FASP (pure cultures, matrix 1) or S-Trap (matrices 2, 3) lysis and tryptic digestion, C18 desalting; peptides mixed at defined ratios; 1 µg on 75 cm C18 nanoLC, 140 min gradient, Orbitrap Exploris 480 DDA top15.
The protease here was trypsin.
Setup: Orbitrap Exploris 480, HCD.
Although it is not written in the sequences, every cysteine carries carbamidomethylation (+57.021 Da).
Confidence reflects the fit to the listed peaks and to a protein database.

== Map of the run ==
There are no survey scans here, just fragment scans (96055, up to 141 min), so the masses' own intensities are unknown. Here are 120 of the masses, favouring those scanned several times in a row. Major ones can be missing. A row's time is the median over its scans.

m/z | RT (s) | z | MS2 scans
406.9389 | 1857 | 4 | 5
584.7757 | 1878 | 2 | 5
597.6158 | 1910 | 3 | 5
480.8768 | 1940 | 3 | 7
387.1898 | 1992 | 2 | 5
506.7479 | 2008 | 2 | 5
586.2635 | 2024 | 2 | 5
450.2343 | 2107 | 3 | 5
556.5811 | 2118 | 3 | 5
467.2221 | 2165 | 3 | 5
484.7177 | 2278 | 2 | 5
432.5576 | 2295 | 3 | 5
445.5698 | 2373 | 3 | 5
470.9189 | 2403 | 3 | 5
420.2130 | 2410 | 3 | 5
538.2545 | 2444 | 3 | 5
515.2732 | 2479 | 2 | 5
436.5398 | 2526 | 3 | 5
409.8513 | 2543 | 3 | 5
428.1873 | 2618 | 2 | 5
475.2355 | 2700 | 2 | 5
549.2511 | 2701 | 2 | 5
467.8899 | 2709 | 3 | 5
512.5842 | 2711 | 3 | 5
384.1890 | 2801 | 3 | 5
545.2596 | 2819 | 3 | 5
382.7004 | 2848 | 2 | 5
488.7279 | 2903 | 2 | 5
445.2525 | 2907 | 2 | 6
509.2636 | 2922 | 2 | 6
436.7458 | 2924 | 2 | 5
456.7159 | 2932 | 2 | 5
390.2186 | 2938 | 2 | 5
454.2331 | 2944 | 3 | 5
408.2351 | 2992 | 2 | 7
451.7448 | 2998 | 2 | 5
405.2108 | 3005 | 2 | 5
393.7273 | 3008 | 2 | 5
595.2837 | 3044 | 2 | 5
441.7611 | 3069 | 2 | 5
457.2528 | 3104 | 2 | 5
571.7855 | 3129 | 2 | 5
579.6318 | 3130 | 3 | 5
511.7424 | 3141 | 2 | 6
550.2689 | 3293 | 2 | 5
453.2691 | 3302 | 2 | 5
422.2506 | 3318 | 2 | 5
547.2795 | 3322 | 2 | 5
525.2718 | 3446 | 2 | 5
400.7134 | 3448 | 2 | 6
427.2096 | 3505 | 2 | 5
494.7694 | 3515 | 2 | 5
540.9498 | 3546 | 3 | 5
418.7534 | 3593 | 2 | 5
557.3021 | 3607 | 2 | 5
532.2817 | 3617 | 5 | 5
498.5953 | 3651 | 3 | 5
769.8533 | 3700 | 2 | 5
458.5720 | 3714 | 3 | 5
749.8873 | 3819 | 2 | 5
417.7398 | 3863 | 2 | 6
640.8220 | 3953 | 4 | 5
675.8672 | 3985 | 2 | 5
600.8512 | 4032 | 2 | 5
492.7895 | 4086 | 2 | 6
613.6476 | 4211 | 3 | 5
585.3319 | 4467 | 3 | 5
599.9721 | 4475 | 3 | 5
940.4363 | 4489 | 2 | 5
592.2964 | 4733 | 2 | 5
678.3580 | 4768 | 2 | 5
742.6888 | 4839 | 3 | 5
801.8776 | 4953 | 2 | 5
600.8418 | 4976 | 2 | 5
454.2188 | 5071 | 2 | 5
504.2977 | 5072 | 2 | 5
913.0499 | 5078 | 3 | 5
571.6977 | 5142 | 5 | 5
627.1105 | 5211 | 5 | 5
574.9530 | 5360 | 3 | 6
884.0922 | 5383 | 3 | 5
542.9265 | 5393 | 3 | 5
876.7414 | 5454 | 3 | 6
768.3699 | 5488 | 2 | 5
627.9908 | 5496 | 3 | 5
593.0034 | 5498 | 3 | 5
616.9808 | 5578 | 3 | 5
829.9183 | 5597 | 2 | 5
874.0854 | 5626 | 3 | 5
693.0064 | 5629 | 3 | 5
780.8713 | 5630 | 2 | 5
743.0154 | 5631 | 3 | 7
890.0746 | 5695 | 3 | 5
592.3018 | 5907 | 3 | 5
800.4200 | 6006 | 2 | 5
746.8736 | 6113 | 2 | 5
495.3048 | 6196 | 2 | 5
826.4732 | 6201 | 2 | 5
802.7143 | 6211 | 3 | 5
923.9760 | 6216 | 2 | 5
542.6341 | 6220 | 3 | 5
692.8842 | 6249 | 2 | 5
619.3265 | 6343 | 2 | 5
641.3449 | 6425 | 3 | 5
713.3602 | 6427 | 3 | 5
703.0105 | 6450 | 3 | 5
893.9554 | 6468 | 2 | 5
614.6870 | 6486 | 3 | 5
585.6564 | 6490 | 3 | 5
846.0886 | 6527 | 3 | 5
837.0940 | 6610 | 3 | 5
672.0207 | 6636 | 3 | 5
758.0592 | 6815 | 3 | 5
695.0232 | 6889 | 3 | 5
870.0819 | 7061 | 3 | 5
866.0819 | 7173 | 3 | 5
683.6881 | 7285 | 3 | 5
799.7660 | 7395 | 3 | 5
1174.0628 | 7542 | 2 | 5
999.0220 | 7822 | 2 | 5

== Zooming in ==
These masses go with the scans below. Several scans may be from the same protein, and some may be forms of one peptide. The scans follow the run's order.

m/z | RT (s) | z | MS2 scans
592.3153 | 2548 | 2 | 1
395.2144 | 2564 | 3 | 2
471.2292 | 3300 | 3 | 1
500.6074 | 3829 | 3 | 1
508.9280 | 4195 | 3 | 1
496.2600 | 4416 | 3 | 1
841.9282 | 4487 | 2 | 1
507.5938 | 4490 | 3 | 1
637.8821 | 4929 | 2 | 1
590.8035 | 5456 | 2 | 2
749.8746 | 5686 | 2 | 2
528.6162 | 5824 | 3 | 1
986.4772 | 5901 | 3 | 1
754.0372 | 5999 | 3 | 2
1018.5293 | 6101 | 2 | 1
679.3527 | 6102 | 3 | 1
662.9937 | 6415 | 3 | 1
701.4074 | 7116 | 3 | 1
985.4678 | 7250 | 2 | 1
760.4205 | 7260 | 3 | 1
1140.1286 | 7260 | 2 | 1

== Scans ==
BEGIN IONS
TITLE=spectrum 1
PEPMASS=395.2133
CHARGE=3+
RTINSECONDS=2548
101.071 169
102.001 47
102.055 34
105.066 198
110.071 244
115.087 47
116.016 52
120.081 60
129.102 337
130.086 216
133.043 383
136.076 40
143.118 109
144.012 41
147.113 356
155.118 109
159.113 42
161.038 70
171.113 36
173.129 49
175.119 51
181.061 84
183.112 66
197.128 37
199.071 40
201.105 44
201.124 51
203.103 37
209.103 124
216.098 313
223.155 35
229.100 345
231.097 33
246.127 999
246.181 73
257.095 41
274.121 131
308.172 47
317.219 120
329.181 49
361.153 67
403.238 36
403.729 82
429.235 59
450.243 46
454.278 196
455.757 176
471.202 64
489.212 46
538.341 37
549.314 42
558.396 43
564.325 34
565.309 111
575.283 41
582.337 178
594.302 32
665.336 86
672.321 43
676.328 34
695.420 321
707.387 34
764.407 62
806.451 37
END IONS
Annotation: 147.113 -> y1, 246.181 -> y2, 317.219 -> y3, 159.113 -> y3²⁺, 454.278 -> y4, 582.337 -> y5, 695.420 -> y6, 455.757 -> y8²⁺, 274.121 -> b2, 361.153 -> b3, 489.212 -> b4, 129.102 -> y1-H2O, 130.086 -> y1-NH3, 565.309 -> y5-NH3, 806.451 -> y7-NH3, 403.729 -> y7-NH3²⁺, 471.202 -> b4-H2O, 133.043 -> a1, 246.127 -> a2, 143.118 -> int. AV-CO, 171.113 -> int. AV, 173.129 -> int. LS-CO, 183.112 -> int. LS-H2O, 201.124 -> int. LS, 209.103 -> int. HA, 216.098 -> int. SQ, 308.172 -> int. HAV, 329.181 -> int. LSQ, 450.243 -> int. IQHA, 101.071 -> imm. Q, 110.071 -> imm. H
Shortlist: {"CLSQIQHAVK": "99%"}
Source protein: Glycosyltransferase family 1 protein (RL1627, Q1MIT8, Rhizobium johnstonii)

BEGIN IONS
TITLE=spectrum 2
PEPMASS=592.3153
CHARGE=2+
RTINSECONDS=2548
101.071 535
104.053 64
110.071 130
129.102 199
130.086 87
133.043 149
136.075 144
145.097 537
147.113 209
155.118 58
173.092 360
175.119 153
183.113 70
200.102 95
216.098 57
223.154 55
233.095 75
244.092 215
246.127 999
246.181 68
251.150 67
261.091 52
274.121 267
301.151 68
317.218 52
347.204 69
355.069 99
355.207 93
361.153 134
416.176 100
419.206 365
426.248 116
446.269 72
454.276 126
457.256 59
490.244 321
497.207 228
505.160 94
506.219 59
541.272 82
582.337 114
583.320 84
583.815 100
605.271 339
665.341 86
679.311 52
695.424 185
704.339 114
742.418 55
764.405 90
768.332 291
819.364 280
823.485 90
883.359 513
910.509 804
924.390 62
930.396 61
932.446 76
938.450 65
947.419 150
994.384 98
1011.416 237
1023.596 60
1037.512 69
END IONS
Same neutral mass as scan 1, at another charge and at about the same time. The peaks in common include scan 1's b2, b3, y1, y2, y3, y4, y5 and y6.
Annotation: 147.113 -> y1, 246.181 -> y2, 317.218 -> y3, 454.276 -> y4, 582.337 -> y5, 695.424 -> y6, 823.485 -> y7, 910.509 -> y8, 1023.596 -> y9, 274.121 -> b2, 361.153 -> b3, 938.450 -> b8, 1037.512 -> b9, 129.102 -> y1-H2O, 130.086 -> y1-NH3, 133.043 -> a1, 246.127 -> a2, 101.071 -> imm. Q, 110.071 -> imm. H
Shortlist: {"CLSQIQHAVK": "99%"}
Source protein: Glycosyltransferase family 1 protein (RL1627, Q1MIT8, Rhizobium johnstonii)
Apparently also in the isolation window: TAQDYDAPM[+15.9949]R/2 at m/z 592.26, with 173.092 -> b2, 175.119 -> y1, 301.151 -> b3, 416.176 -> b4, 419.206 -> y3, 490.244 -> y4, 605.271 -> y5, 768.332 -> y6, 883.359 -> y7, 1011.416 -> y8

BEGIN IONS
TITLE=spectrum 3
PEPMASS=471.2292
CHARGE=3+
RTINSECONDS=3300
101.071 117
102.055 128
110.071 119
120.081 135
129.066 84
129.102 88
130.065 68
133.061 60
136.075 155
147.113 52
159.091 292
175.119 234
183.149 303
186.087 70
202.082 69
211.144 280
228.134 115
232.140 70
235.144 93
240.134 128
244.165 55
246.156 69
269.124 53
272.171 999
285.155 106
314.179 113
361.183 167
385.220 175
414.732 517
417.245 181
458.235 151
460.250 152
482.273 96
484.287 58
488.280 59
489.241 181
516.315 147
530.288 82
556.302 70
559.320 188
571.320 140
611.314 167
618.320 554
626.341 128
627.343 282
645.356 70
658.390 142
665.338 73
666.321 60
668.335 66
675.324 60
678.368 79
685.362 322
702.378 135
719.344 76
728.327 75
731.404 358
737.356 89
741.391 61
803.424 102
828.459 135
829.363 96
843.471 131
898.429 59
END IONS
Annotation: 175.119 -> y1, 232.140 -> y2, 361.183 -> y3, 489.241 -> y4, 675.324 -> y5, 666.321 -> b6, 737.356 -> b7, 719.344 -> b7-H2O, 101.071 -> imm. Q, 102.055 -> imm. E, 110.071 -> imm. H, 159.091 -> imm. W
Shortlist: {"DQAHLTAWQEGR": "90%"}
Source protein: Glycosyltransferase family 1 protein (RL1627, Q1MIT8, Rhizobium johnstonii)
Apparently also in the isolation window: RIDPETGEVLER/3 at m/z 471.92, with 385.220 -> b3, 417.245 -> y3, 482.273 -> b4, 516.315 -> y4, 611.314 -> b5, 645.356 -> y5, 702.378 -> y6, 803.424 -> y7, 898.429 -> b8

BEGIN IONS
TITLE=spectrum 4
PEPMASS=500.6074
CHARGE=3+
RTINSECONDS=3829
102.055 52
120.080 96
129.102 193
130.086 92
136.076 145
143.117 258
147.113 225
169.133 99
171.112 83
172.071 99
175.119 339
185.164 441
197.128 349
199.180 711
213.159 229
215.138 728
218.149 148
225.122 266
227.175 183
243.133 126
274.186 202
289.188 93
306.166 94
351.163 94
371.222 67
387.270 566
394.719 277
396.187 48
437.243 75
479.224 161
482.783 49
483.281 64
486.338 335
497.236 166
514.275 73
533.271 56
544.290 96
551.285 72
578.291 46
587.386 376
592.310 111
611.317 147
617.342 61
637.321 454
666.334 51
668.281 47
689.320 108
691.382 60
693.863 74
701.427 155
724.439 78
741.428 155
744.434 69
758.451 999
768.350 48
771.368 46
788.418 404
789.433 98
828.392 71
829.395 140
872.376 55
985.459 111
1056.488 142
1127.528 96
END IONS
Annotation: 147.113 -> y1, 218.149 -> y2, 289.188 -> y3, 744.434 -> y7, 437.243 -> y8²⁺, 544.290 -> y10²⁺, 637.321 -> y12²⁺, 693.863 -> y13²⁺, 227.175 -> b2, 129.102 -> y1-H2O, 130.086 -> y1-NH3, 199.180 -> a2, 102.055 -> imm. E
Shortlist: {"LIADVDERDAIAAK": "99%"}
Source protein: Glycosyltransferase family 1 protein (RL1627, Q1MIT8, Rhizobium johnstonii)

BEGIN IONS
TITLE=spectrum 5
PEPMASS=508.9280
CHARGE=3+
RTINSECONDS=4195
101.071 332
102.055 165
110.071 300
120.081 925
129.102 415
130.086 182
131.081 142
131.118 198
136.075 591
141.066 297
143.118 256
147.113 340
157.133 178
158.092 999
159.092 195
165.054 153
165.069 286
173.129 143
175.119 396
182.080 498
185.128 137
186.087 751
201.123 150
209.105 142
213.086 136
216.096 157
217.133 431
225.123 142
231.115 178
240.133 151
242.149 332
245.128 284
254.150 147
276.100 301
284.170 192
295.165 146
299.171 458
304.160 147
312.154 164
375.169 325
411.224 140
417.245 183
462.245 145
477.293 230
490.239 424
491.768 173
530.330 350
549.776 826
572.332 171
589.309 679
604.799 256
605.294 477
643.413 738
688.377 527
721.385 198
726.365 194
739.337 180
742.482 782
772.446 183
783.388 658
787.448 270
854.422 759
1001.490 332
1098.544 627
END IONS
Annotation: 147.113 -> y1, 284.170 -> y2, 726.365 -> y6, 783.388 -> y7, 854.422 -> y8, 1001.490 -> y9, 1098.544 -> y10, 549.776 -> y10²⁺, 186.087 -> b2, 299.171 -> b3, 129.102 -> y1-H2O, 130.086 -> y1-NH3, 605.294 -> y11-NH3²⁺, 158.092 -> a2, 101.071 -> imm. Q, 110.071 -> imm. H, 120.081 -> imm. F, 159.092 -> imm. W
Shortlist: {"NALQPFAGGWQAHK": "99%"}
Source protein: Glycosyltransferase family 1 protein (RL1627, Q1MIT8, Rhizobium johnstonii)
Apparently also in the isolation window: M[+15.9949]QVILLER/2 at m/z 509.29, with 175.119 -> y1, 276.100 -> b2, 304.160 -> y2, 375.169 -> b3, 417.245 -> y3, 530.330 -> y4, 643.413 -> y5, 742.482 -> y6

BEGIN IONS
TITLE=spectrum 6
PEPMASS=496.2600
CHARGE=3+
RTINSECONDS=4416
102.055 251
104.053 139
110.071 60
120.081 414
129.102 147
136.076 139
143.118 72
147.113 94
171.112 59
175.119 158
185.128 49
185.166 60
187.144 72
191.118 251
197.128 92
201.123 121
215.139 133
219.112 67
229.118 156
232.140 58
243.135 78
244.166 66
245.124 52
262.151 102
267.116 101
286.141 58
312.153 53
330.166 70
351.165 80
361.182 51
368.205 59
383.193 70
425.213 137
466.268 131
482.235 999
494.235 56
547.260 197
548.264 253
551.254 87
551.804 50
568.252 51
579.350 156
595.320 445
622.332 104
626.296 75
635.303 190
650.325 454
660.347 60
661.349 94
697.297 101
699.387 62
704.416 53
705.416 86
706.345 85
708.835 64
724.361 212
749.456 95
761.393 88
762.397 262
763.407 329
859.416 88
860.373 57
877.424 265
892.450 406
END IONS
Annotation: 175.119 -> y1, 262.151 -> y2, 425.213 -> y3, 482.235 -> y4, 595.320 -> y5, 724.361 -> y6, 171.112 -> b2, 286.141 -> b3, 494.235 -> b5, 551.254 -> b6, 650.325 -> b7, 763.407 -> b8, 892.450 -> b9, 245.124 -> y2-NH3, 706.345 -> y6-H2O, 143.118 -> a2, 622.332 -> a7, 215.139 -> int. LE-CO, 243.135 -> int. LE, 102.055 -> imm. E, 110.071 -> imm. H, 136.076 -> imm. Y
Shortlist: {"GIDHAGVLEIGYSR": "99%"}
Source protein: Glycosyltransferase family 1 protein (RL1627, Q1MIT8, Rhizobium johnstonii)
Apparently also in the isolation window: IDTLWEGR/2 at m/z 495.25, with 229.118 -> b2, 232.140 -> y2, 330.166 -> b3, 361.182 -> y3, 547.260 -> y4, 660.347 -> y5, 761.393 -> y6

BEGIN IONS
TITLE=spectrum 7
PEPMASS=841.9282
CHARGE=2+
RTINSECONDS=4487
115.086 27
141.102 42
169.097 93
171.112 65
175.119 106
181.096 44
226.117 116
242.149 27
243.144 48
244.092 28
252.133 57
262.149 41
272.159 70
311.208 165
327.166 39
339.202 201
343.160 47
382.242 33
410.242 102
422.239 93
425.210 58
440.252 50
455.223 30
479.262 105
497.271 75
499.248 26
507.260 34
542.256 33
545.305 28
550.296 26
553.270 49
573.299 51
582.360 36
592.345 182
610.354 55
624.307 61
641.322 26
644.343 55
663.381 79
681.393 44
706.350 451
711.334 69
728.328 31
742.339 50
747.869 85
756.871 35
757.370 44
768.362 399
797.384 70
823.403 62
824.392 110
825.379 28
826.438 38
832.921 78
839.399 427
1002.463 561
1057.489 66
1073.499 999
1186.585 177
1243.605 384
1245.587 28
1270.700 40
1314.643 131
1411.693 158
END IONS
Annotation: 175.119 -> y1, 262.149 -> y2, 425.210 -> y3, 553.270 -> y4, 624.307 -> y5, 711.334 -> y6, 768.362 -> y7, 839.399 -> y8, 1002.463 -> y9, 1073.499 -> y10, 1186.585 -> y11, 1243.605 -> y12, 1314.643 -> y13, 1411.693 -> y14, 706.350 -> y14²⁺, 756.871 -> y15²⁺, 171.112 -> b2, 272.159 -> b3, 440.252 -> b5, 497.271 -> b6, 610.354 -> b7, 681.393 -> b8, 747.869 -> y15-H2O²⁺, 422.239 -> b5-H2O, 479.262 -> b6-H2O, 592.345 -> b7-H2O, 663.381 -> b8-H2O, 826.438 -> b9-H2O, 582.360 -> a7, 832.921 -> precursor-H2O²⁺, 141.102 -> int. PA-CO, 169.097 -> int. PA, 226.117 -> int. PAG, 242.149 -> int. AGI, 327.166 -> int. GTPA, 339.202 -> int. PAGI, 410.242 -> int. PAGIA, 573.299 -> int. PAGIAY, 757.370 -> y15²⁺ isotope
Shortlist: {"LGTPAGIAYAGSAQYSR": "99%"}
Source protein: Glycosyltransferase family 1 protein (RL1627, Q1MIT8, Rhizobium johnstonii)

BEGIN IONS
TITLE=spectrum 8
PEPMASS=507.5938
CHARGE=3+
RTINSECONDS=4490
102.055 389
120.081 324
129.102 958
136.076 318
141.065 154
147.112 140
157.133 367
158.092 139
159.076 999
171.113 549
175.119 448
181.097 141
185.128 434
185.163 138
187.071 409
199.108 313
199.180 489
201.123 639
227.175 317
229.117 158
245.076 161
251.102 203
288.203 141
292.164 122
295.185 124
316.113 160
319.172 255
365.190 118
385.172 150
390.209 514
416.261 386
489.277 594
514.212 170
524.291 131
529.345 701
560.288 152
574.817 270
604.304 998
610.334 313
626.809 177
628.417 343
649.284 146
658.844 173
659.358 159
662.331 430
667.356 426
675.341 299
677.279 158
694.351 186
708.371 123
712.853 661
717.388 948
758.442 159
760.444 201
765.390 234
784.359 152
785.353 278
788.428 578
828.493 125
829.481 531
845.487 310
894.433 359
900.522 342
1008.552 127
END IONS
Annotation: 175.119 -> y1, 524.291 -> y8²⁺, 574.817 -> y9²⁺, 610.334 -> y10²⁺, 667.356 -> y11²⁺, 187.071 -> b2, 158.092 -> y1-NH3, 658.844 -> y11-NH3²⁺, 159.076 -> a2, 102.055 -> imm. E, 120.081 -> imm. F
Shortlist: {"DANATMRPFVIER with an M+1 precursor": "95%"}
Source protein: Glycosyltransferase family 1 protein (RL1627, Q1MIT8, Rhizobium johnstonii)

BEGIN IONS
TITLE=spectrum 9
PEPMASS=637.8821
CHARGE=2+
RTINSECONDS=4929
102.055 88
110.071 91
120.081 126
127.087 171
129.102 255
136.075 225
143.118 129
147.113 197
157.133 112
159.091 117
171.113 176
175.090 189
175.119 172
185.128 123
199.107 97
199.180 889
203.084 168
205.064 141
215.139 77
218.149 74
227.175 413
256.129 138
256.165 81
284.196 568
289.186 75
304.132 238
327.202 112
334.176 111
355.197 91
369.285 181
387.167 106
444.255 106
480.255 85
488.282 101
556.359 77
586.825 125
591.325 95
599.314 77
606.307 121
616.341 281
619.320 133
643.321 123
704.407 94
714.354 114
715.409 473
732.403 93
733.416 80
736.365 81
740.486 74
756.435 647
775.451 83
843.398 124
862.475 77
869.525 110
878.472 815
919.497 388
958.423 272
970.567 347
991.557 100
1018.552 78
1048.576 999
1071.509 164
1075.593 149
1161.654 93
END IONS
Annotation: 147.113 -> y1, 218.149 -> y2, 289.186 -> y3, 488.282 -> y5, 616.341 -> y6, 715.409 -> y7, 878.472 -> y8, 991.557 -> y9, 1048.576 -> y10, 1161.654 -> y11, 227.175 -> b2, 284.196 -> b3, 129.102 -> y1-H2O, 599.314 -> y6-NH3, 199.180 -> a2, 143.118 -> int. LG-CO, 171.113 -> int. LG, 334.176 -> int. GLY, 136.075 -> imm. Y
Shortlist: {"LLGLYVQQAAAK": "90%"}
Source protein: Glycosyltransferase family 1 protein (RL1627, Q1MIT8, Rhizobium johnstonii)
Apparently also in the isolation window: AMIDEAYGTFR/2 at m/z 637.30, with 175.119 -> y1, 203.084 -> b2, 480.255 -> y4, 643.321 -> y5, 714.354 -> y6, 843.398 -> y7, 958.423 -> y8, 1071.509 -> y9

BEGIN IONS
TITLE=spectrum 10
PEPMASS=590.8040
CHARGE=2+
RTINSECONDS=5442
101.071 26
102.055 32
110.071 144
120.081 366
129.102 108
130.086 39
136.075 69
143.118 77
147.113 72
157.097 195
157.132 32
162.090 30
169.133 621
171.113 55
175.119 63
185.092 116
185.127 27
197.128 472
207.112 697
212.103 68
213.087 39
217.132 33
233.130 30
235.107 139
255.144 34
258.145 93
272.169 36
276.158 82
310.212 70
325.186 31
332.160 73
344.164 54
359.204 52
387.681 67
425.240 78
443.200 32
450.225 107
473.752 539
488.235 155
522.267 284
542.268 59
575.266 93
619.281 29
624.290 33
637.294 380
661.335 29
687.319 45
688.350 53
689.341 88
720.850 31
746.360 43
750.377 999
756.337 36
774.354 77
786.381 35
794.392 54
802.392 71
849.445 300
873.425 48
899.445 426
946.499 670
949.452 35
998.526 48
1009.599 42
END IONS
Annotation: 175.119 -> y1, 272.169 -> y2, 359.204 -> y3, 522.267 -> y4, 637.294 -> y5, 750.377 -> y6, 849.445 -> y7, 946.499 -> y8, 473.752 -> y8²⁺, 235.107 -> b2, 332.160 -> b3, 255.144 -> y2-NH3, 619.281 -> y5-H2O, 207.112 -> a2, 169.133 -> int. PV-CO, 197.128 -> int. PV, 310.212 -> int. PVL, 425.240 -> int. PVLD, 120.081 -> imm. F, 136.075 -> imm. Y
Shortlist: {"SFPVLDYSPR": "99%"}
Source protein: Glycosyltransferase family 1 protein (RL1627, Q1MIT8, Rhizobium johnstonii)
Apparently also in the isolation window: SPFGTFHVPNISPDEK/3 at m/z 591.29, with 147.113 -> y1, 185.092 -> b2, 488.235 -> y4, 575.266 -> y5, 688.350 -> y6, 774.354 -> b7, 802.392 -> y7, 873.425 -> b8, 899.445 -> y8

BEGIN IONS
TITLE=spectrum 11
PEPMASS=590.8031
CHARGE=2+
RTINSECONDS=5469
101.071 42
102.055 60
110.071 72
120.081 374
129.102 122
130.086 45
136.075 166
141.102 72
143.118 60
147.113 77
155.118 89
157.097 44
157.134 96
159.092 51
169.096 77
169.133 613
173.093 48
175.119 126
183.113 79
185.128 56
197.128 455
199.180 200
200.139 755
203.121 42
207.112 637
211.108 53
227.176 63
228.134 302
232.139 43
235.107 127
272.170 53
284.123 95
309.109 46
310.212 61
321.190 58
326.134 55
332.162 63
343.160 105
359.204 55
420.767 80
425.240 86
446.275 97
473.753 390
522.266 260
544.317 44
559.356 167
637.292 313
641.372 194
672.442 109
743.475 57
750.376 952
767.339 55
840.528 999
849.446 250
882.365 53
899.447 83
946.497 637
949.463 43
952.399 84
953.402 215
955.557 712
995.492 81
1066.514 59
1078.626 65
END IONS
The same precursor as scan 10 and at about the same time. Recurring here: that scan's y2, y3, y4, y5, y6, y7, y8 and y8²⁺.
Annotation: 175.119 -> y1, 272.170 -> y2, 359.204 -> y3, 522.266 -> y4, 637.292 -> y5, 750.376 -> y6, 849.446 -> y7, 946.497 -> y8, 473.753 -> y8²⁺, 235.107 -> b2, 332.162 -> b3, 544.317 -> b5, 207.112 -> a2, 310.212 -> int. PVL, 425.240 -> int. PVLD, 120.081 -> imm. F, 136.075 -> imm. Y
Shortlist: {"SFPVLDYSPR": "99%"}
Source protein: Glycosyltransferase family 1 protein (RL1627, Q1MIT8, Rhizobium johnstonii)

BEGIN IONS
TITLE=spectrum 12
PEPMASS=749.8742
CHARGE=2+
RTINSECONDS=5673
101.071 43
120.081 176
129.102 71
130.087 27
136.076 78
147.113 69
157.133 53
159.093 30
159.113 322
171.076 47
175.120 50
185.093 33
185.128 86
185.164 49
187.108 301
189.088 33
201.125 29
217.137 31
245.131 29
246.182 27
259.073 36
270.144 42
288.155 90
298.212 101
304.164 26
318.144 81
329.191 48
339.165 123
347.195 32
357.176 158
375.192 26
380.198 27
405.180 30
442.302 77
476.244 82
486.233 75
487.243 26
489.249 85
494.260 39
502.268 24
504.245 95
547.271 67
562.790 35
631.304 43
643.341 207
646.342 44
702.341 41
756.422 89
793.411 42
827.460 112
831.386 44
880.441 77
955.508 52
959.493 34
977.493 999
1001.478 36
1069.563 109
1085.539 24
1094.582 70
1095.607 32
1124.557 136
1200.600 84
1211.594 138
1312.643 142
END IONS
Annotation: 147.113 -> y1, 347.195 -> y3, 547.271 -> y5, 646.342 -> y6, 793.411 -> y7, 880.441 -> y8, 977.493 -> y9, 489.249 -> y9²⁺, 1124.557 -> y10, 562.790 -> y10²⁺, 1211.594 -> y11, 1312.643 -> y12, 187.108 -> b2, 288.155 -> b3, 375.192 -> b4, 129.102 -> y1-H2O, 130.087 -> y1-NH3, 959.493 -> y9-H2O, 270.144 -> b3-H2O, 357.176 -> b4-H2O, 504.245 -> b5-H2O, 159.113 -> a2, 171.076 -> int. TS-H2O, 185.093 -> int. PS, 189.088 -> int. TS, 201.125 -> int. VT, 502.268 -> int. PSFVA, 631.304 -> int. PSFVAE, 120.081 -> imm. F
Shortlist: {"SVTSFPSFVAEAEK": "99%"}
Source protein: Glycosyltransferase family 1 protein (RL1627, Q1MIT8, Rhizobium johnstonii)
Apparently also in the isolation window: AIIMNQALPIEER/2 at m/z 749.41, with 175.120 -> y1, 185.128 -> b2, 298.212 -> b3, 304.164 -> y2, 643.341 -> y5, 756.422 -> y6, 827.460 -> y7, 1069.563 -> y9, 1200.600 -> y10

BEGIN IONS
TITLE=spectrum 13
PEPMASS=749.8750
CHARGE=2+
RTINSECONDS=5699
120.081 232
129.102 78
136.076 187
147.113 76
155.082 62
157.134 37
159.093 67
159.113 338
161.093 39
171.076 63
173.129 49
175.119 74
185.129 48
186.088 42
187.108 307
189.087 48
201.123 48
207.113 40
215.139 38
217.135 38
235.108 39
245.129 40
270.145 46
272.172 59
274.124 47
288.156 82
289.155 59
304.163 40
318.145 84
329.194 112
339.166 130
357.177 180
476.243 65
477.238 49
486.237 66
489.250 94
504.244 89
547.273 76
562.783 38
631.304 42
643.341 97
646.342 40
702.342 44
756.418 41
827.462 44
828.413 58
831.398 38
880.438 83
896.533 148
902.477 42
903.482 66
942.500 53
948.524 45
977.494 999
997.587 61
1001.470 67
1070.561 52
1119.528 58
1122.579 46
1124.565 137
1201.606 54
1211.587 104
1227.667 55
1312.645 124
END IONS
The same precursor as scan 12 and at about the same time. The peaks in common include scan 12's y6, y8, y9, y9²⁺, y10, y10²⁺, y11 and y12.
Annotation: 147.113 -> y1, 547.273 -> y5, 646.342 -> y6, 880.438 -> y8, 977.494 -> y9, 489.250 -> y9²⁺, 1124.565 -> y10, 562.783 -> y10²⁺, 1211.587 -> y11, 1312.645 -> y12, 187.108 -> b2, 288.156 -> b3, 129.102 -> y1-H2O, 270.145 -> b3-H2O, 357.177 -> b4-H2O, 504.244 -> b5-H2O, 159.113 -> a2, 161.093 -> int. TS-CO, 171.076 -> int. TS-H2O, 173.129 -> int. VT-CO, 189.087 -> int. TS, 201.123 -> int. VT, 207.113 -> int. SF-CO, 217.135 -> int. FP-CO, 235.108 -> int. SF, 245.129 -> int. FP, 120.081 -> imm. F
Shortlist: {"SVTSFPSFVAEAEK": "99%"}
Source protein: Glycosyltransferase family 1 protein (RL1627, Q1MIT8, Rhizobium johnstonii)

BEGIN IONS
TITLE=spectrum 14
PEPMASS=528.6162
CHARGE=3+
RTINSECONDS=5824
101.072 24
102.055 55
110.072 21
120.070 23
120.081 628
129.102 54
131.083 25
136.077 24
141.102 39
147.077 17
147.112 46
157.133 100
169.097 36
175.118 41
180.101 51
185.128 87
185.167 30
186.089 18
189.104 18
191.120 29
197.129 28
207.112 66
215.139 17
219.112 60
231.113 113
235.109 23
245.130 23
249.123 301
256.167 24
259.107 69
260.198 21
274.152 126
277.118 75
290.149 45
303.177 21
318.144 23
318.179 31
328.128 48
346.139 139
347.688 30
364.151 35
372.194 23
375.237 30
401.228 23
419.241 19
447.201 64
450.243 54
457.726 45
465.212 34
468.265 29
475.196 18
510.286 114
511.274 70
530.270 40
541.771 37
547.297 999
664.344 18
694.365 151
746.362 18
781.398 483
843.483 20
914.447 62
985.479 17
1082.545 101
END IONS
Annotation: 147.112 -> y1, 746.362 -> y5, 914.447 -> y7, 457.726 -> y7²⁺, 985.479 -> y8, 1082.545 -> y9, 541.771 -> y9²⁺, 185.128 -> b2, 256.167 -> b3, 129.102 -> y1-H2O, 157.133 -> a2, 290.149 -> int. AAF, 318.179 -> int. AFV, 102.055 -> imm. E, 110.072 -> imm. H, 120.081 -> imm. F
Shortlist: {"IAAFVPAPAHFEWK": "80%"}
Source protein: Glycosyltransferase family 1 protein (RL1627, Q1MIT8, Rhizobium johnstonii), if the peptide is right
Apparently also in the isolation window: EFSFPFRQ/2 at m/z 529.26, with 147.077 -> y1, 277.118 -> b2, 303.177 -> y2, 364.151 -> b3, 450.243 -> y3, 547.297 -> y4, 694.365 -> y5, 781.398 -> y6

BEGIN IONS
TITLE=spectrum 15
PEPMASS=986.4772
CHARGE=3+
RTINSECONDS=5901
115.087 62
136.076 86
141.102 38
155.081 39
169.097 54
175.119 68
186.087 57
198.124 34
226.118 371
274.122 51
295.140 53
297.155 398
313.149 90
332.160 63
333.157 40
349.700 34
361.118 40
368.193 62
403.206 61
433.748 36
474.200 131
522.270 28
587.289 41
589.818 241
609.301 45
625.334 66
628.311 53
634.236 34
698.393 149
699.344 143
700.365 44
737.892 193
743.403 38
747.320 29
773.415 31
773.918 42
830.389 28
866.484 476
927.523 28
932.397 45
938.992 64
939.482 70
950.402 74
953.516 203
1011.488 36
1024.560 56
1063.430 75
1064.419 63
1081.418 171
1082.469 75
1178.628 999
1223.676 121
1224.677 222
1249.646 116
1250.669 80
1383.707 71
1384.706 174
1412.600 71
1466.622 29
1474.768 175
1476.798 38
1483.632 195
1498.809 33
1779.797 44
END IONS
Annotation: 175.119 -> y1, 698.393 -> y6, 349.700 -> y6²⁺, 866.484 -> y8, 433.748 -> y8²⁺, 953.516 -> y9, 1024.560 -> y10, 1178.628 -> y12, 589.818 -> y12²⁺, 625.334 -> y13²⁺, 1474.768 -> y15, 737.892 -> y15²⁺, 773.415 -> y16²⁺, 938.992 -> y19²⁺, 186.087 -> b2, 333.157 -> b3, 950.402 -> b9, 1412.600 -> b13, 1483.632 -> b14, 1779.797 -> b17, 474.200 -> b5-NH3, 932.397 -> b9-H2O, 1063.430 -> b10-H2O, 1064.419 -> b10-NH3, 1466.622 -> b14-NH3, 141.102 -> int. PA-CO, 155.081 -> int. PG, 169.097 -> int. PA, 198.124 -> int. PQ-CO, 226.118 -> int. PQ, 297.155 -> int. APQ, 313.149 -> int. PGAS, 332.160 -> int. PAY, 368.193 -> int. APQA, 522.270 -> int. PAPQQ, 628.311 -> int. PAYAPQ, 136.076 -> imm. Y, 773.918 -> y16²⁺ isotope
Shortlist: {"GQFTGGCELMPAYAPQAPGASPAPQQAVR": "90%"}
Source protein: Glycosyltransferase family 1 protein (RL1627, Q1MIT8, Rhizobium johnstonii)

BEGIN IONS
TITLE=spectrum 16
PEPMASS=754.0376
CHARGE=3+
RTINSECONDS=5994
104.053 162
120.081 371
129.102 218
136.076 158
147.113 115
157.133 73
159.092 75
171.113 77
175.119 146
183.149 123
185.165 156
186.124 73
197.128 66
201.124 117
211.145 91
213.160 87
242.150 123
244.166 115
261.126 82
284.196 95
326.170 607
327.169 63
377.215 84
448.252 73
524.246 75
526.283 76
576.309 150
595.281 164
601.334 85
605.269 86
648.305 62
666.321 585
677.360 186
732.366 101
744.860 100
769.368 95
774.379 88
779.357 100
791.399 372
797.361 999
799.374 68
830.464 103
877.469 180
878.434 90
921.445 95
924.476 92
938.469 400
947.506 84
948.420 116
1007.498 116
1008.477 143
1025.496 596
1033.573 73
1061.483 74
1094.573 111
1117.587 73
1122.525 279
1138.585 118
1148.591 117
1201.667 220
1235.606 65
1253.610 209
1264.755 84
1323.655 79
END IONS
Annotation: 175.119 -> y1, 377.215 -> y3, 448.252 -> y4, 576.309 -> y5, 677.360 -> y6, 791.399 -> y7, 938.469 -> y8, 1025.496 -> y9, 1138.585 -> y10, 1253.610 -> y11, 524.246 -> b5, 595.281 -> b6, 666.321 -> b7, 797.361 -> b8, 1007.498 -> b10, 1122.525 -> b11, 1235.606 -> b12, 774.379 -> y7-NH3, 921.445 -> y8-NH3, 1008.477 -> y9-NH3, 648.305 -> b7-H2O, 779.357 -> b8-H2O, 769.368 -> a8, 183.149 -> int. PL-CO, 201.124 -> int. IS, 211.145 -> int. PL, 326.170 -> int. PLD, 526.283 -> int. PLDIS, 104.053 -> imm. M, 120.081 -> imm. F
Shortlist: {"SHLDAAAMPLDISFNTQATTR": "99%"}
Source protein: Glycosyltransferase family 1 protein (RL1627, Q1MIT8, Rhizobium johnstonii)

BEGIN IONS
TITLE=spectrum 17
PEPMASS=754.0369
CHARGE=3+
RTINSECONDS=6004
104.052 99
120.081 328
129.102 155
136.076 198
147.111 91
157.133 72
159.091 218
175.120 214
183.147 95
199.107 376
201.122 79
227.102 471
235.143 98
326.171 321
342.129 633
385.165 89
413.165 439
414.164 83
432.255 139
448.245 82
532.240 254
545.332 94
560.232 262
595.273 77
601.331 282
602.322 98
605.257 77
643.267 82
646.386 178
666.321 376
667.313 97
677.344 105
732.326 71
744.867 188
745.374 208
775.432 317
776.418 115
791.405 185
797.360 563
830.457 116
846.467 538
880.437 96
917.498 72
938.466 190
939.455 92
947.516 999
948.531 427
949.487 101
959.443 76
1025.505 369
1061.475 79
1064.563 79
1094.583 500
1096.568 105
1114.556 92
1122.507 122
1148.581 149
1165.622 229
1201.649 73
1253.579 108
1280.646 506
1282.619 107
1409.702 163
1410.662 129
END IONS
The same precursor as scan 16 and at about the same time. Shared peaks include that scan's b7, b8, b11, y1, y4, y7, y8 and y9.
Annotation: 175.120 -> y1, 448.245 -> y4, 791.405 -> y7, 938.466 -> y8, 1025.505 -> y9, 595.273 -> b6, 666.321 -> b7, 797.360 -> b8, 1122.507 -> b11, 104.052 -> imm. M, 120.081 -> imm. F
Shortlist: {"SHLDAAAMPLDISFNTQATTR": "90%"}
Source protein: Glycosyltransferase family 1 protein (RL1627, Q1MIT8, Rhizobium johnstonii)

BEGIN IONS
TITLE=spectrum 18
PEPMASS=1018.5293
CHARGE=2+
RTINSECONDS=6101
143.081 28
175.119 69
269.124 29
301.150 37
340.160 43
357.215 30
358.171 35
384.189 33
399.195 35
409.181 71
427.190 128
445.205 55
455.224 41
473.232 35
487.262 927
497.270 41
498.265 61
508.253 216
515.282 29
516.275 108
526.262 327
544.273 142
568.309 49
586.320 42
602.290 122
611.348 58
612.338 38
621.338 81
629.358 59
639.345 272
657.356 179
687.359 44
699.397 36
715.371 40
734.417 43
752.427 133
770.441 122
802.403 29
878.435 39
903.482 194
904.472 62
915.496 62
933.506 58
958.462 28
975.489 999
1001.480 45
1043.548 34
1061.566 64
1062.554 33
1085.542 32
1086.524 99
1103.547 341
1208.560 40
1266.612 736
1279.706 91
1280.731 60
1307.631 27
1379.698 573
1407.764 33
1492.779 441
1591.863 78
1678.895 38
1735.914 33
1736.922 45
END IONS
Annotation: 175.119 -> y1, 487.262 -> y4, 602.290 -> y5, 715.371 -> y6, 878.435 -> y7, 975.489 -> y8, 1103.547 -> y9, 1266.612 -> y10, 1379.698 -> y11, 1492.779 -> y12, 1591.863 -> y13, 1678.895 -> y14, 1735.914 -> y15, 143.081 -> b2, 301.150 -> b4, 358.171 -> b5, 445.205 -> b6, 544.273 -> b7, 657.356 -> b8, 770.441 -> b9, 933.506 -> b10, 1061.566 -> b11, 958.462 -> y8-NH3, 1085.542 -> y9-H2O, 1086.524 -> y9-NH3, 340.160 -> b5-H2O, 427.190 -> b6-H2O, 526.262 -> b7-H2O, 639.345 -> b8-H2O, 752.427 -> b9-H2O, 915.496 -> b10-H2O, 1043.548 -> b11-H2O, 516.275 -> a7, 629.358 -> a8, 357.215 -> int. GSVI, 1736.922 -> y15 isotope
Shortlist: {"AAGTGSVIIYQPYLDPSQR": "99%"}
Source protein: Glycosyltransferase family 1 protein (RL1627, Q1MIT8, Rhizobium johnstonii)

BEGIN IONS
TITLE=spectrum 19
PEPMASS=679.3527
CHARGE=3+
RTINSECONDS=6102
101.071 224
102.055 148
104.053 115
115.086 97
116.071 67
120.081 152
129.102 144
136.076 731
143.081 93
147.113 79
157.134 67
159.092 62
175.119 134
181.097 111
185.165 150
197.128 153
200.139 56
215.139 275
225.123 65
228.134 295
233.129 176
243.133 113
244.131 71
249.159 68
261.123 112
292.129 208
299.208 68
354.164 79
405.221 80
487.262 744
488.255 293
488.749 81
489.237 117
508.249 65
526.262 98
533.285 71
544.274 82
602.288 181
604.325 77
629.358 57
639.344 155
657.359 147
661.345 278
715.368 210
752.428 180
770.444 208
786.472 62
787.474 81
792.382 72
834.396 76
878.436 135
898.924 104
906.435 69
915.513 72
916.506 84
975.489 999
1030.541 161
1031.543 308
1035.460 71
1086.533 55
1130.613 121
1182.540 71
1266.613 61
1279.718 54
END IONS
Same neutral mass as scan 18, in a different charge state and at about the same time. The peaks in common include scan 18's b9, y1, y4, y5, y6, y7, y8 and y10.
Annotation: 175.119 -> y1, 487.262 -> y4, 244.131 -> y4²⁺, 602.288 -> y5, 715.368 -> y6, 878.436 -> y7, 975.489 -> y8, 1266.613 -> y10, 143.081 -> b2, 544.274 -> b7, 657.359 -> b8, 770.444 -> b9, 1086.533 -> y9-NH3, 526.262 -> b7-H2O, 639.344 -> b8-H2O, 752.428 -> b9-H2O, 115.086 -> a2, 629.358 -> a8, 233.129 -> int. PY-CO, 261.123 -> int. PY, 292.129 -> int. YQ, 489.237 -> int. PYLD, 101.071 -> imm. Q, 136.076 -> imm. Y
Shortlist: {"AAGTGSVIIYQPYLDPSQR": "99%"}
Source protein: Glycosyltransferase family 1 protein (RL1627, Q1MIT8, Rhizobium johnstonii)
Apparently also in the isolation window: EIELEDKFENMGAQMVR/3 at m/z 680.32, with 243.133 -> b2, 533.285 -> y4, 604.325 -> y5, 661.345 -> y6, 792.382 -> y7, 1182.540 -> y10

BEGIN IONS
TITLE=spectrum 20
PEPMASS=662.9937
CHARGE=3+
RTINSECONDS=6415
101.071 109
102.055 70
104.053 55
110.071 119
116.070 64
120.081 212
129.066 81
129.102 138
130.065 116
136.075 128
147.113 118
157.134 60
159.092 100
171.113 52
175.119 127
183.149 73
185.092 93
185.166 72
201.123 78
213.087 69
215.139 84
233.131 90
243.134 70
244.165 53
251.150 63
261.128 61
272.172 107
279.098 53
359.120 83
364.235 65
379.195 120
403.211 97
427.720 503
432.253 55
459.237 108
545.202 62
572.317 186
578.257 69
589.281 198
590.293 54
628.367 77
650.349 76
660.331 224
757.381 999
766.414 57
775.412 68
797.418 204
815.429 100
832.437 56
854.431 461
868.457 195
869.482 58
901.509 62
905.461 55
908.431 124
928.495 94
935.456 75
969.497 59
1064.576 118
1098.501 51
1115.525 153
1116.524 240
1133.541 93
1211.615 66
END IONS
Annotation: 175.119 -> y1, 272.172 -> y2, 403.211 -> y3, 589.281 -> y4, 660.331 -> y5, 757.381 -> y6, 379.195 -> y6²⁺, 854.431 -> y7, 427.720 -> y7²⁺, 578.257 -> y10²⁺, 775.412 -> b6, 832.437 -> b7, 1133.541 -> b10, 459.237 -> b4-NH3, 572.317 -> b5-NH3, 815.429 -> b7-NH3, 1115.525 -> b10-H2O, 1116.524 -> b10-NH3, 101.071 -> a1, 129.066 -> int. GA, 185.092 -> int. DP-CO, 213.087 -> int. DP, 251.150 -> int. HL, 359.120 -> int. GADD, 364.235 -> int. HLI, 104.053 -> imm. M, 110.071 -> imm. H, 159.092 -> imm. W
Shortlist: {"QPHLIWGADDPPAWMPR": "99%"}
Source protein: Glycosyltransferase family 1 protein (RL1627, Q1MIT8, Rhizobium johnstonii)

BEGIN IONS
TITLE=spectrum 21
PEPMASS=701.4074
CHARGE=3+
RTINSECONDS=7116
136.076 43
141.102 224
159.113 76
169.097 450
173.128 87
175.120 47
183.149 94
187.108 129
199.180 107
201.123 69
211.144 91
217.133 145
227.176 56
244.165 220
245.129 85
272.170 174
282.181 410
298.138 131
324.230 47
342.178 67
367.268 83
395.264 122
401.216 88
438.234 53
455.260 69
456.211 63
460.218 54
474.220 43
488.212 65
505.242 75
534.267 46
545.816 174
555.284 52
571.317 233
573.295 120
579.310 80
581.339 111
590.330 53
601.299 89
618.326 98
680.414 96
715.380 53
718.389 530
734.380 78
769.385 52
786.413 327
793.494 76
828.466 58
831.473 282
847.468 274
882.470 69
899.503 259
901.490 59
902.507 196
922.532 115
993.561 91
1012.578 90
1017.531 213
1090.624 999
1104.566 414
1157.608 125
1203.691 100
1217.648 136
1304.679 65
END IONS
Annotation: 244.165 -> y2, 581.339 -> y5, 680.414 -> y6, 793.494 -> y7, 922.532 -> y8, 993.561 -> y9, 1090.624 -> y10, 545.816 -> y10²⁺, 169.097 -> b2, 282.181 -> b3, 395.264 -> b4, 786.413 -> b8, 899.503 -> b9, 1012.578 -> b10, 902.507 -> y17-NH3²⁺, 769.385 -> b8-NH3, 882.470 -> b9-NH3, 141.102 -> a2, 367.268 -> a4, 183.149 -> int. PI-CO, 199.180 -> int. II-CO, 211.144 -> int. PI, 227.176 -> int. II, 298.138 -> int. PAE, 324.230 -> int. PII, 342.178 -> int. GGNL, 136.076 -> imm. Y
Shortlist: {"APIIYGGNLLPAEIVSHLPK": "99%"}
Source protein: Glycosyltransferase family 1 protein (RL1627, Q1MIT8, Rhizobium johnstonii)
Apparently also in the isolation window: VSLSDAIFGLEPR/2 at m/z 702.38, with 175.120 -> y1, 187.108 -> b2, 272.170 -> y2, 401.216 -> y3, 571.317 -> y5, 718.389 -> y6, 831.473 -> y7, 1017.531 -> y9, 1104.566 -> y10, 1217.648 -> y11, 1304.679 -> y12

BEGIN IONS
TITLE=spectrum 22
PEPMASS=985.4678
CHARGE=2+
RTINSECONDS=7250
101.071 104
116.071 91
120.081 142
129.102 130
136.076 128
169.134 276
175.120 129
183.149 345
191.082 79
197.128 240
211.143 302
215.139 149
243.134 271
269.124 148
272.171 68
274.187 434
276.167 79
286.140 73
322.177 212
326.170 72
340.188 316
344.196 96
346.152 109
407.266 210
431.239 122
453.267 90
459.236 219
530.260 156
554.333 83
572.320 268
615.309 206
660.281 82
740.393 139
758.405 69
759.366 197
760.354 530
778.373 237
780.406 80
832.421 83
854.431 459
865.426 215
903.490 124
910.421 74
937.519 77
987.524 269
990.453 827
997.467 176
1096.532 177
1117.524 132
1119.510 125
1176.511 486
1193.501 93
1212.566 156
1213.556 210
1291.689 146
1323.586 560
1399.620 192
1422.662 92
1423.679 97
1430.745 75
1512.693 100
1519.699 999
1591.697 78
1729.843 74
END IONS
Against scan 20, the neutral mass is about 17.04 Da lighter. Recurring here: scan 20's y1, y2 and y7.
Annotation: 175.120 -> y1, 272.171 -> y2, 854.431 -> y7, 1212.566 -> y11, 346.152 -> b3, 459.236 -> b4, 572.320 -> b5, 758.405 -> b6, 1213.556 -> b11, 191.082 -> b2-H2O, 740.393 -> b6-H2O, 431.239 -> a4, 101.071 -> imm. Q
Shortlist: {"[-17.0265]-QPHLIWGADDPPAWMPR": "90%"}
Source protein: Glycosyltransferase family 1 protein (RL1627, Q1MIT8, Rhizobium johnstonii)

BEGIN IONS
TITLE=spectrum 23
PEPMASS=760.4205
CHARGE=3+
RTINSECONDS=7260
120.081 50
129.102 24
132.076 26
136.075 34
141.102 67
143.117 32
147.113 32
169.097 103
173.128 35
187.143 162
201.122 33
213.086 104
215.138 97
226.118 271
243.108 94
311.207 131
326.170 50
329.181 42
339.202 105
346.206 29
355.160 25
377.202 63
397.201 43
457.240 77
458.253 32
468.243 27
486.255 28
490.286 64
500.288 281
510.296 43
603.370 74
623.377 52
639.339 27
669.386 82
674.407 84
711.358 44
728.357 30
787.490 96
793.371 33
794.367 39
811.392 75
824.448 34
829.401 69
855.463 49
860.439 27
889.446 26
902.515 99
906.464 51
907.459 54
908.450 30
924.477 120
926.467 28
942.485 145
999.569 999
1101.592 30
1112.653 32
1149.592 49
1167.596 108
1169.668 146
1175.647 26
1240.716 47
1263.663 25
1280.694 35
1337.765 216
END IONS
Annotation: 147.113 -> y1, 377.202 -> y3, 490.286 -> y4, 603.370 -> y5, 674.407 -> y6, 787.490 -> y7, 902.515 -> y8, 999.569 -> y9, 500.288 -> y9²⁺, 1112.653 -> y10, 1169.668 -> y11, 1240.716 -> y12, 1337.765 -> y13, 669.386 -> y13²⁺, 215.138 -> b2, 329.181 -> b3, 457.240 -> b4, 829.401 -> b8, 942.485 -> b9, 1167.596 -> b12, 129.102 -> y1-H2O, 811.392 -> b8-H2O, 924.477 -> b9-H2O, 1149.592 -> b12-H2O, 1263.663 -> b13-NH3, 187.143 -> a2, 141.102 -> int. PA-CO, 169.097 -> int. PA, 173.128 -> int. SL-CO, 201.122 -> int. SL, 213.086 -> int. PD, 226.118 -> int. QP, 243.108 -> int. NQ, 326.170 -> int. LPD, 339.202 -> int. LPAG, 486.255 -> int. PTSSL, 623.377 -> int. PDLALL
Shortlist: {"TINQPTSSLPAGLPDLALLTEK": "99%"}
Source protein: Glycosyltransferase family 1 protein (RL1627, Q1MIT8, Rhizobium johnstonii)

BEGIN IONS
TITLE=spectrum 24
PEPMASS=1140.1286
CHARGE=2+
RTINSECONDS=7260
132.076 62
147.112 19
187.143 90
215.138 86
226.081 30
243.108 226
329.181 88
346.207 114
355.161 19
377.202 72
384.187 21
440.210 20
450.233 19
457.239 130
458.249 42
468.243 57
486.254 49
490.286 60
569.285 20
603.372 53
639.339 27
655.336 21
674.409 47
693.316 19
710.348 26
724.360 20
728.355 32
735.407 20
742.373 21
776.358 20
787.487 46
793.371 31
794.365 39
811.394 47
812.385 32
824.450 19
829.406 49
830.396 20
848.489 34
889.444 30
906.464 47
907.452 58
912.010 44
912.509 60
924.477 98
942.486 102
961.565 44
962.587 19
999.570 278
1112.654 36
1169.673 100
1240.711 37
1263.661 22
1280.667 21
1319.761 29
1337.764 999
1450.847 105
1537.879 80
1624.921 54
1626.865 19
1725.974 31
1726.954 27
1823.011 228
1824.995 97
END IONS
Same neutral mass as scan 23, in a different charge state and at about the same time. Recurring here: scan 23's y5, y6, y7, y9, y10, y11, y12 and y13.
Annotation: 147.112 -> y1, 377.202 -> y3, 490.286 -> y4, 603.372 -> y5, 674.409 -> y6, 787.487 -> y7, 999.570 -> y9, 1112.654 -> y10, 1169.673 -> y11, 1240.711 -> y12, 1337.764 -> y13, 1450.847 -> y14, 1537.879 -> y15, 1624.921 -> y16, 1823.011 -> y18, 912.010 -> y18²⁺, 215.138 -> b2, 329.181 -> b3, 457.239 -> b4, 655.336 -> b6, 742.373 -> b7, 829.406 -> b8, 942.486 -> b9, 1319.761 -> y13-H2O, 440.210 -> b4-NH3, 724.360 -> b7-H2O, 811.394 -> b8-H2O, 924.477 -> b9-H2O, 1263.661 -> b13-NH3, 187.143 -> a2, 243.108 -> int. NQ, 486.254 -> int. PTSSL, 912.509 -> y18²⁺ isotope
Shortlist: {"TINQPTSSLPAGLPDLALLTEK": "99%"}
Source protein: Glycosyltransferase family 1 protein (RL1627, Q1MIT8, Rhizobium johnstonii)

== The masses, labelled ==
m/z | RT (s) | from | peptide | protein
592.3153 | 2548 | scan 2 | CLSQIQHAVK | Glycosyltransferase family 1 protein (Q1MIT8)
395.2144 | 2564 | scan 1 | CLSQIQHAVK | Glycosyltransferase family 1 protein (Q1MIT8)
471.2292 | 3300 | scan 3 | DQAHLTAWQEGR | Glycosyltransferase family 1 protein (Q1MIT8)
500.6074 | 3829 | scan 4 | LIADVDERDAIAAK | Glycosyltransferase family 1 protein (Q1MIT8)
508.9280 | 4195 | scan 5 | NALQPFAGGWQAHK | Glycosyltransferase family 1 protein (Q1MIT8)
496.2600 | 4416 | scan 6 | GIDHAGVLEIGYSR | Glycosyltransferase family 1 protein (Q1MIT8)
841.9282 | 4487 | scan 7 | LGTPAGIAYAGSAQYSR | Glycosyltransferase family 1 protein (Q1MIT8)
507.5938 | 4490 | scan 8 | DANATMRPFVIER with an M+1 precursor | Glycosyltransferase family 1 protein (Q1MIT8)
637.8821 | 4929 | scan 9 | LLGLYVQQAAAK | Glycosyltransferase family 1 protein (Q1MIT8)
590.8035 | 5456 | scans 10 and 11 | SFPVLDYSPR | Glycosyltransferase family 1 protein (Q1MIT8)
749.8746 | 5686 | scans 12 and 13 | SVTSFPSFVAEAEK | Glycosyltransferase family 1 protein (Q1MIT8)
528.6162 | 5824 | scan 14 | IAAFVPAPAHFEWK (uncertain) | Glycosyltransferase family 1 protein (Q1MIT8), if the peptide is right
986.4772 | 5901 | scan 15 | GQFTGGCELMPAYAPQAPGASPAPQQAVR | Glycosyltransferase family 1 protein (Q1MIT8)
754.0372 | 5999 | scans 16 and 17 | SHLDAAAMPLDISFNTQATTR | Glycosyltransferase family 1 protein (Q1MIT8)
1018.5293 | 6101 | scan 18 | AAGTGSVIIYQPYLDPSQR | Glycosyltransferase family 1 protein (Q1MIT8)
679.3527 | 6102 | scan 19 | AAGTGSVIIYQPYLDPSQR | Glycosyltransferase family 1 protein (Q1MIT8)
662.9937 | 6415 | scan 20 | QPHLIWGADDPPAWMPR | Glycosyltransferase family 1 protein (Q1MIT8)
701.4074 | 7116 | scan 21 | APIIYGGNLLPAEIVSHLPK | Glycosyltransferase family 1 protein (Q1MIT8)
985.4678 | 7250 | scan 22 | [-17.0265]-QPHLIWGADDPPAWMPR | Glycosyltransferase family 1 protein (Q1MIT8)
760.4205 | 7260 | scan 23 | TINQPTSSLPAGLPDLALLTEK | Glycosyltransferase family 1 protein (Q1MIT8)
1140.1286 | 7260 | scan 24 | TINQPTSSLPAGLPDLALLTEK | Glycosyltransferase family 1 protein (Q1MIT8)

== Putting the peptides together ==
- Scans 1, 2, 3, 4, 5, 6, 7, 8, 9, 10, 11, 12, 13, 15, 16, 17, 18, 19, 20, 21, 22, 23 and 24: 16 peptides of Glycosyltransferase family 1 protein (RL1627, Q1MIT8, Rhizobium johnstonii). These scans cover residues 2-63, 97-110, 202-243, 284-295, 301-346, 361-374, 424-443, 470-479, 488-511 and 619-632 of its 654 residues. Scan 14 may belong here too.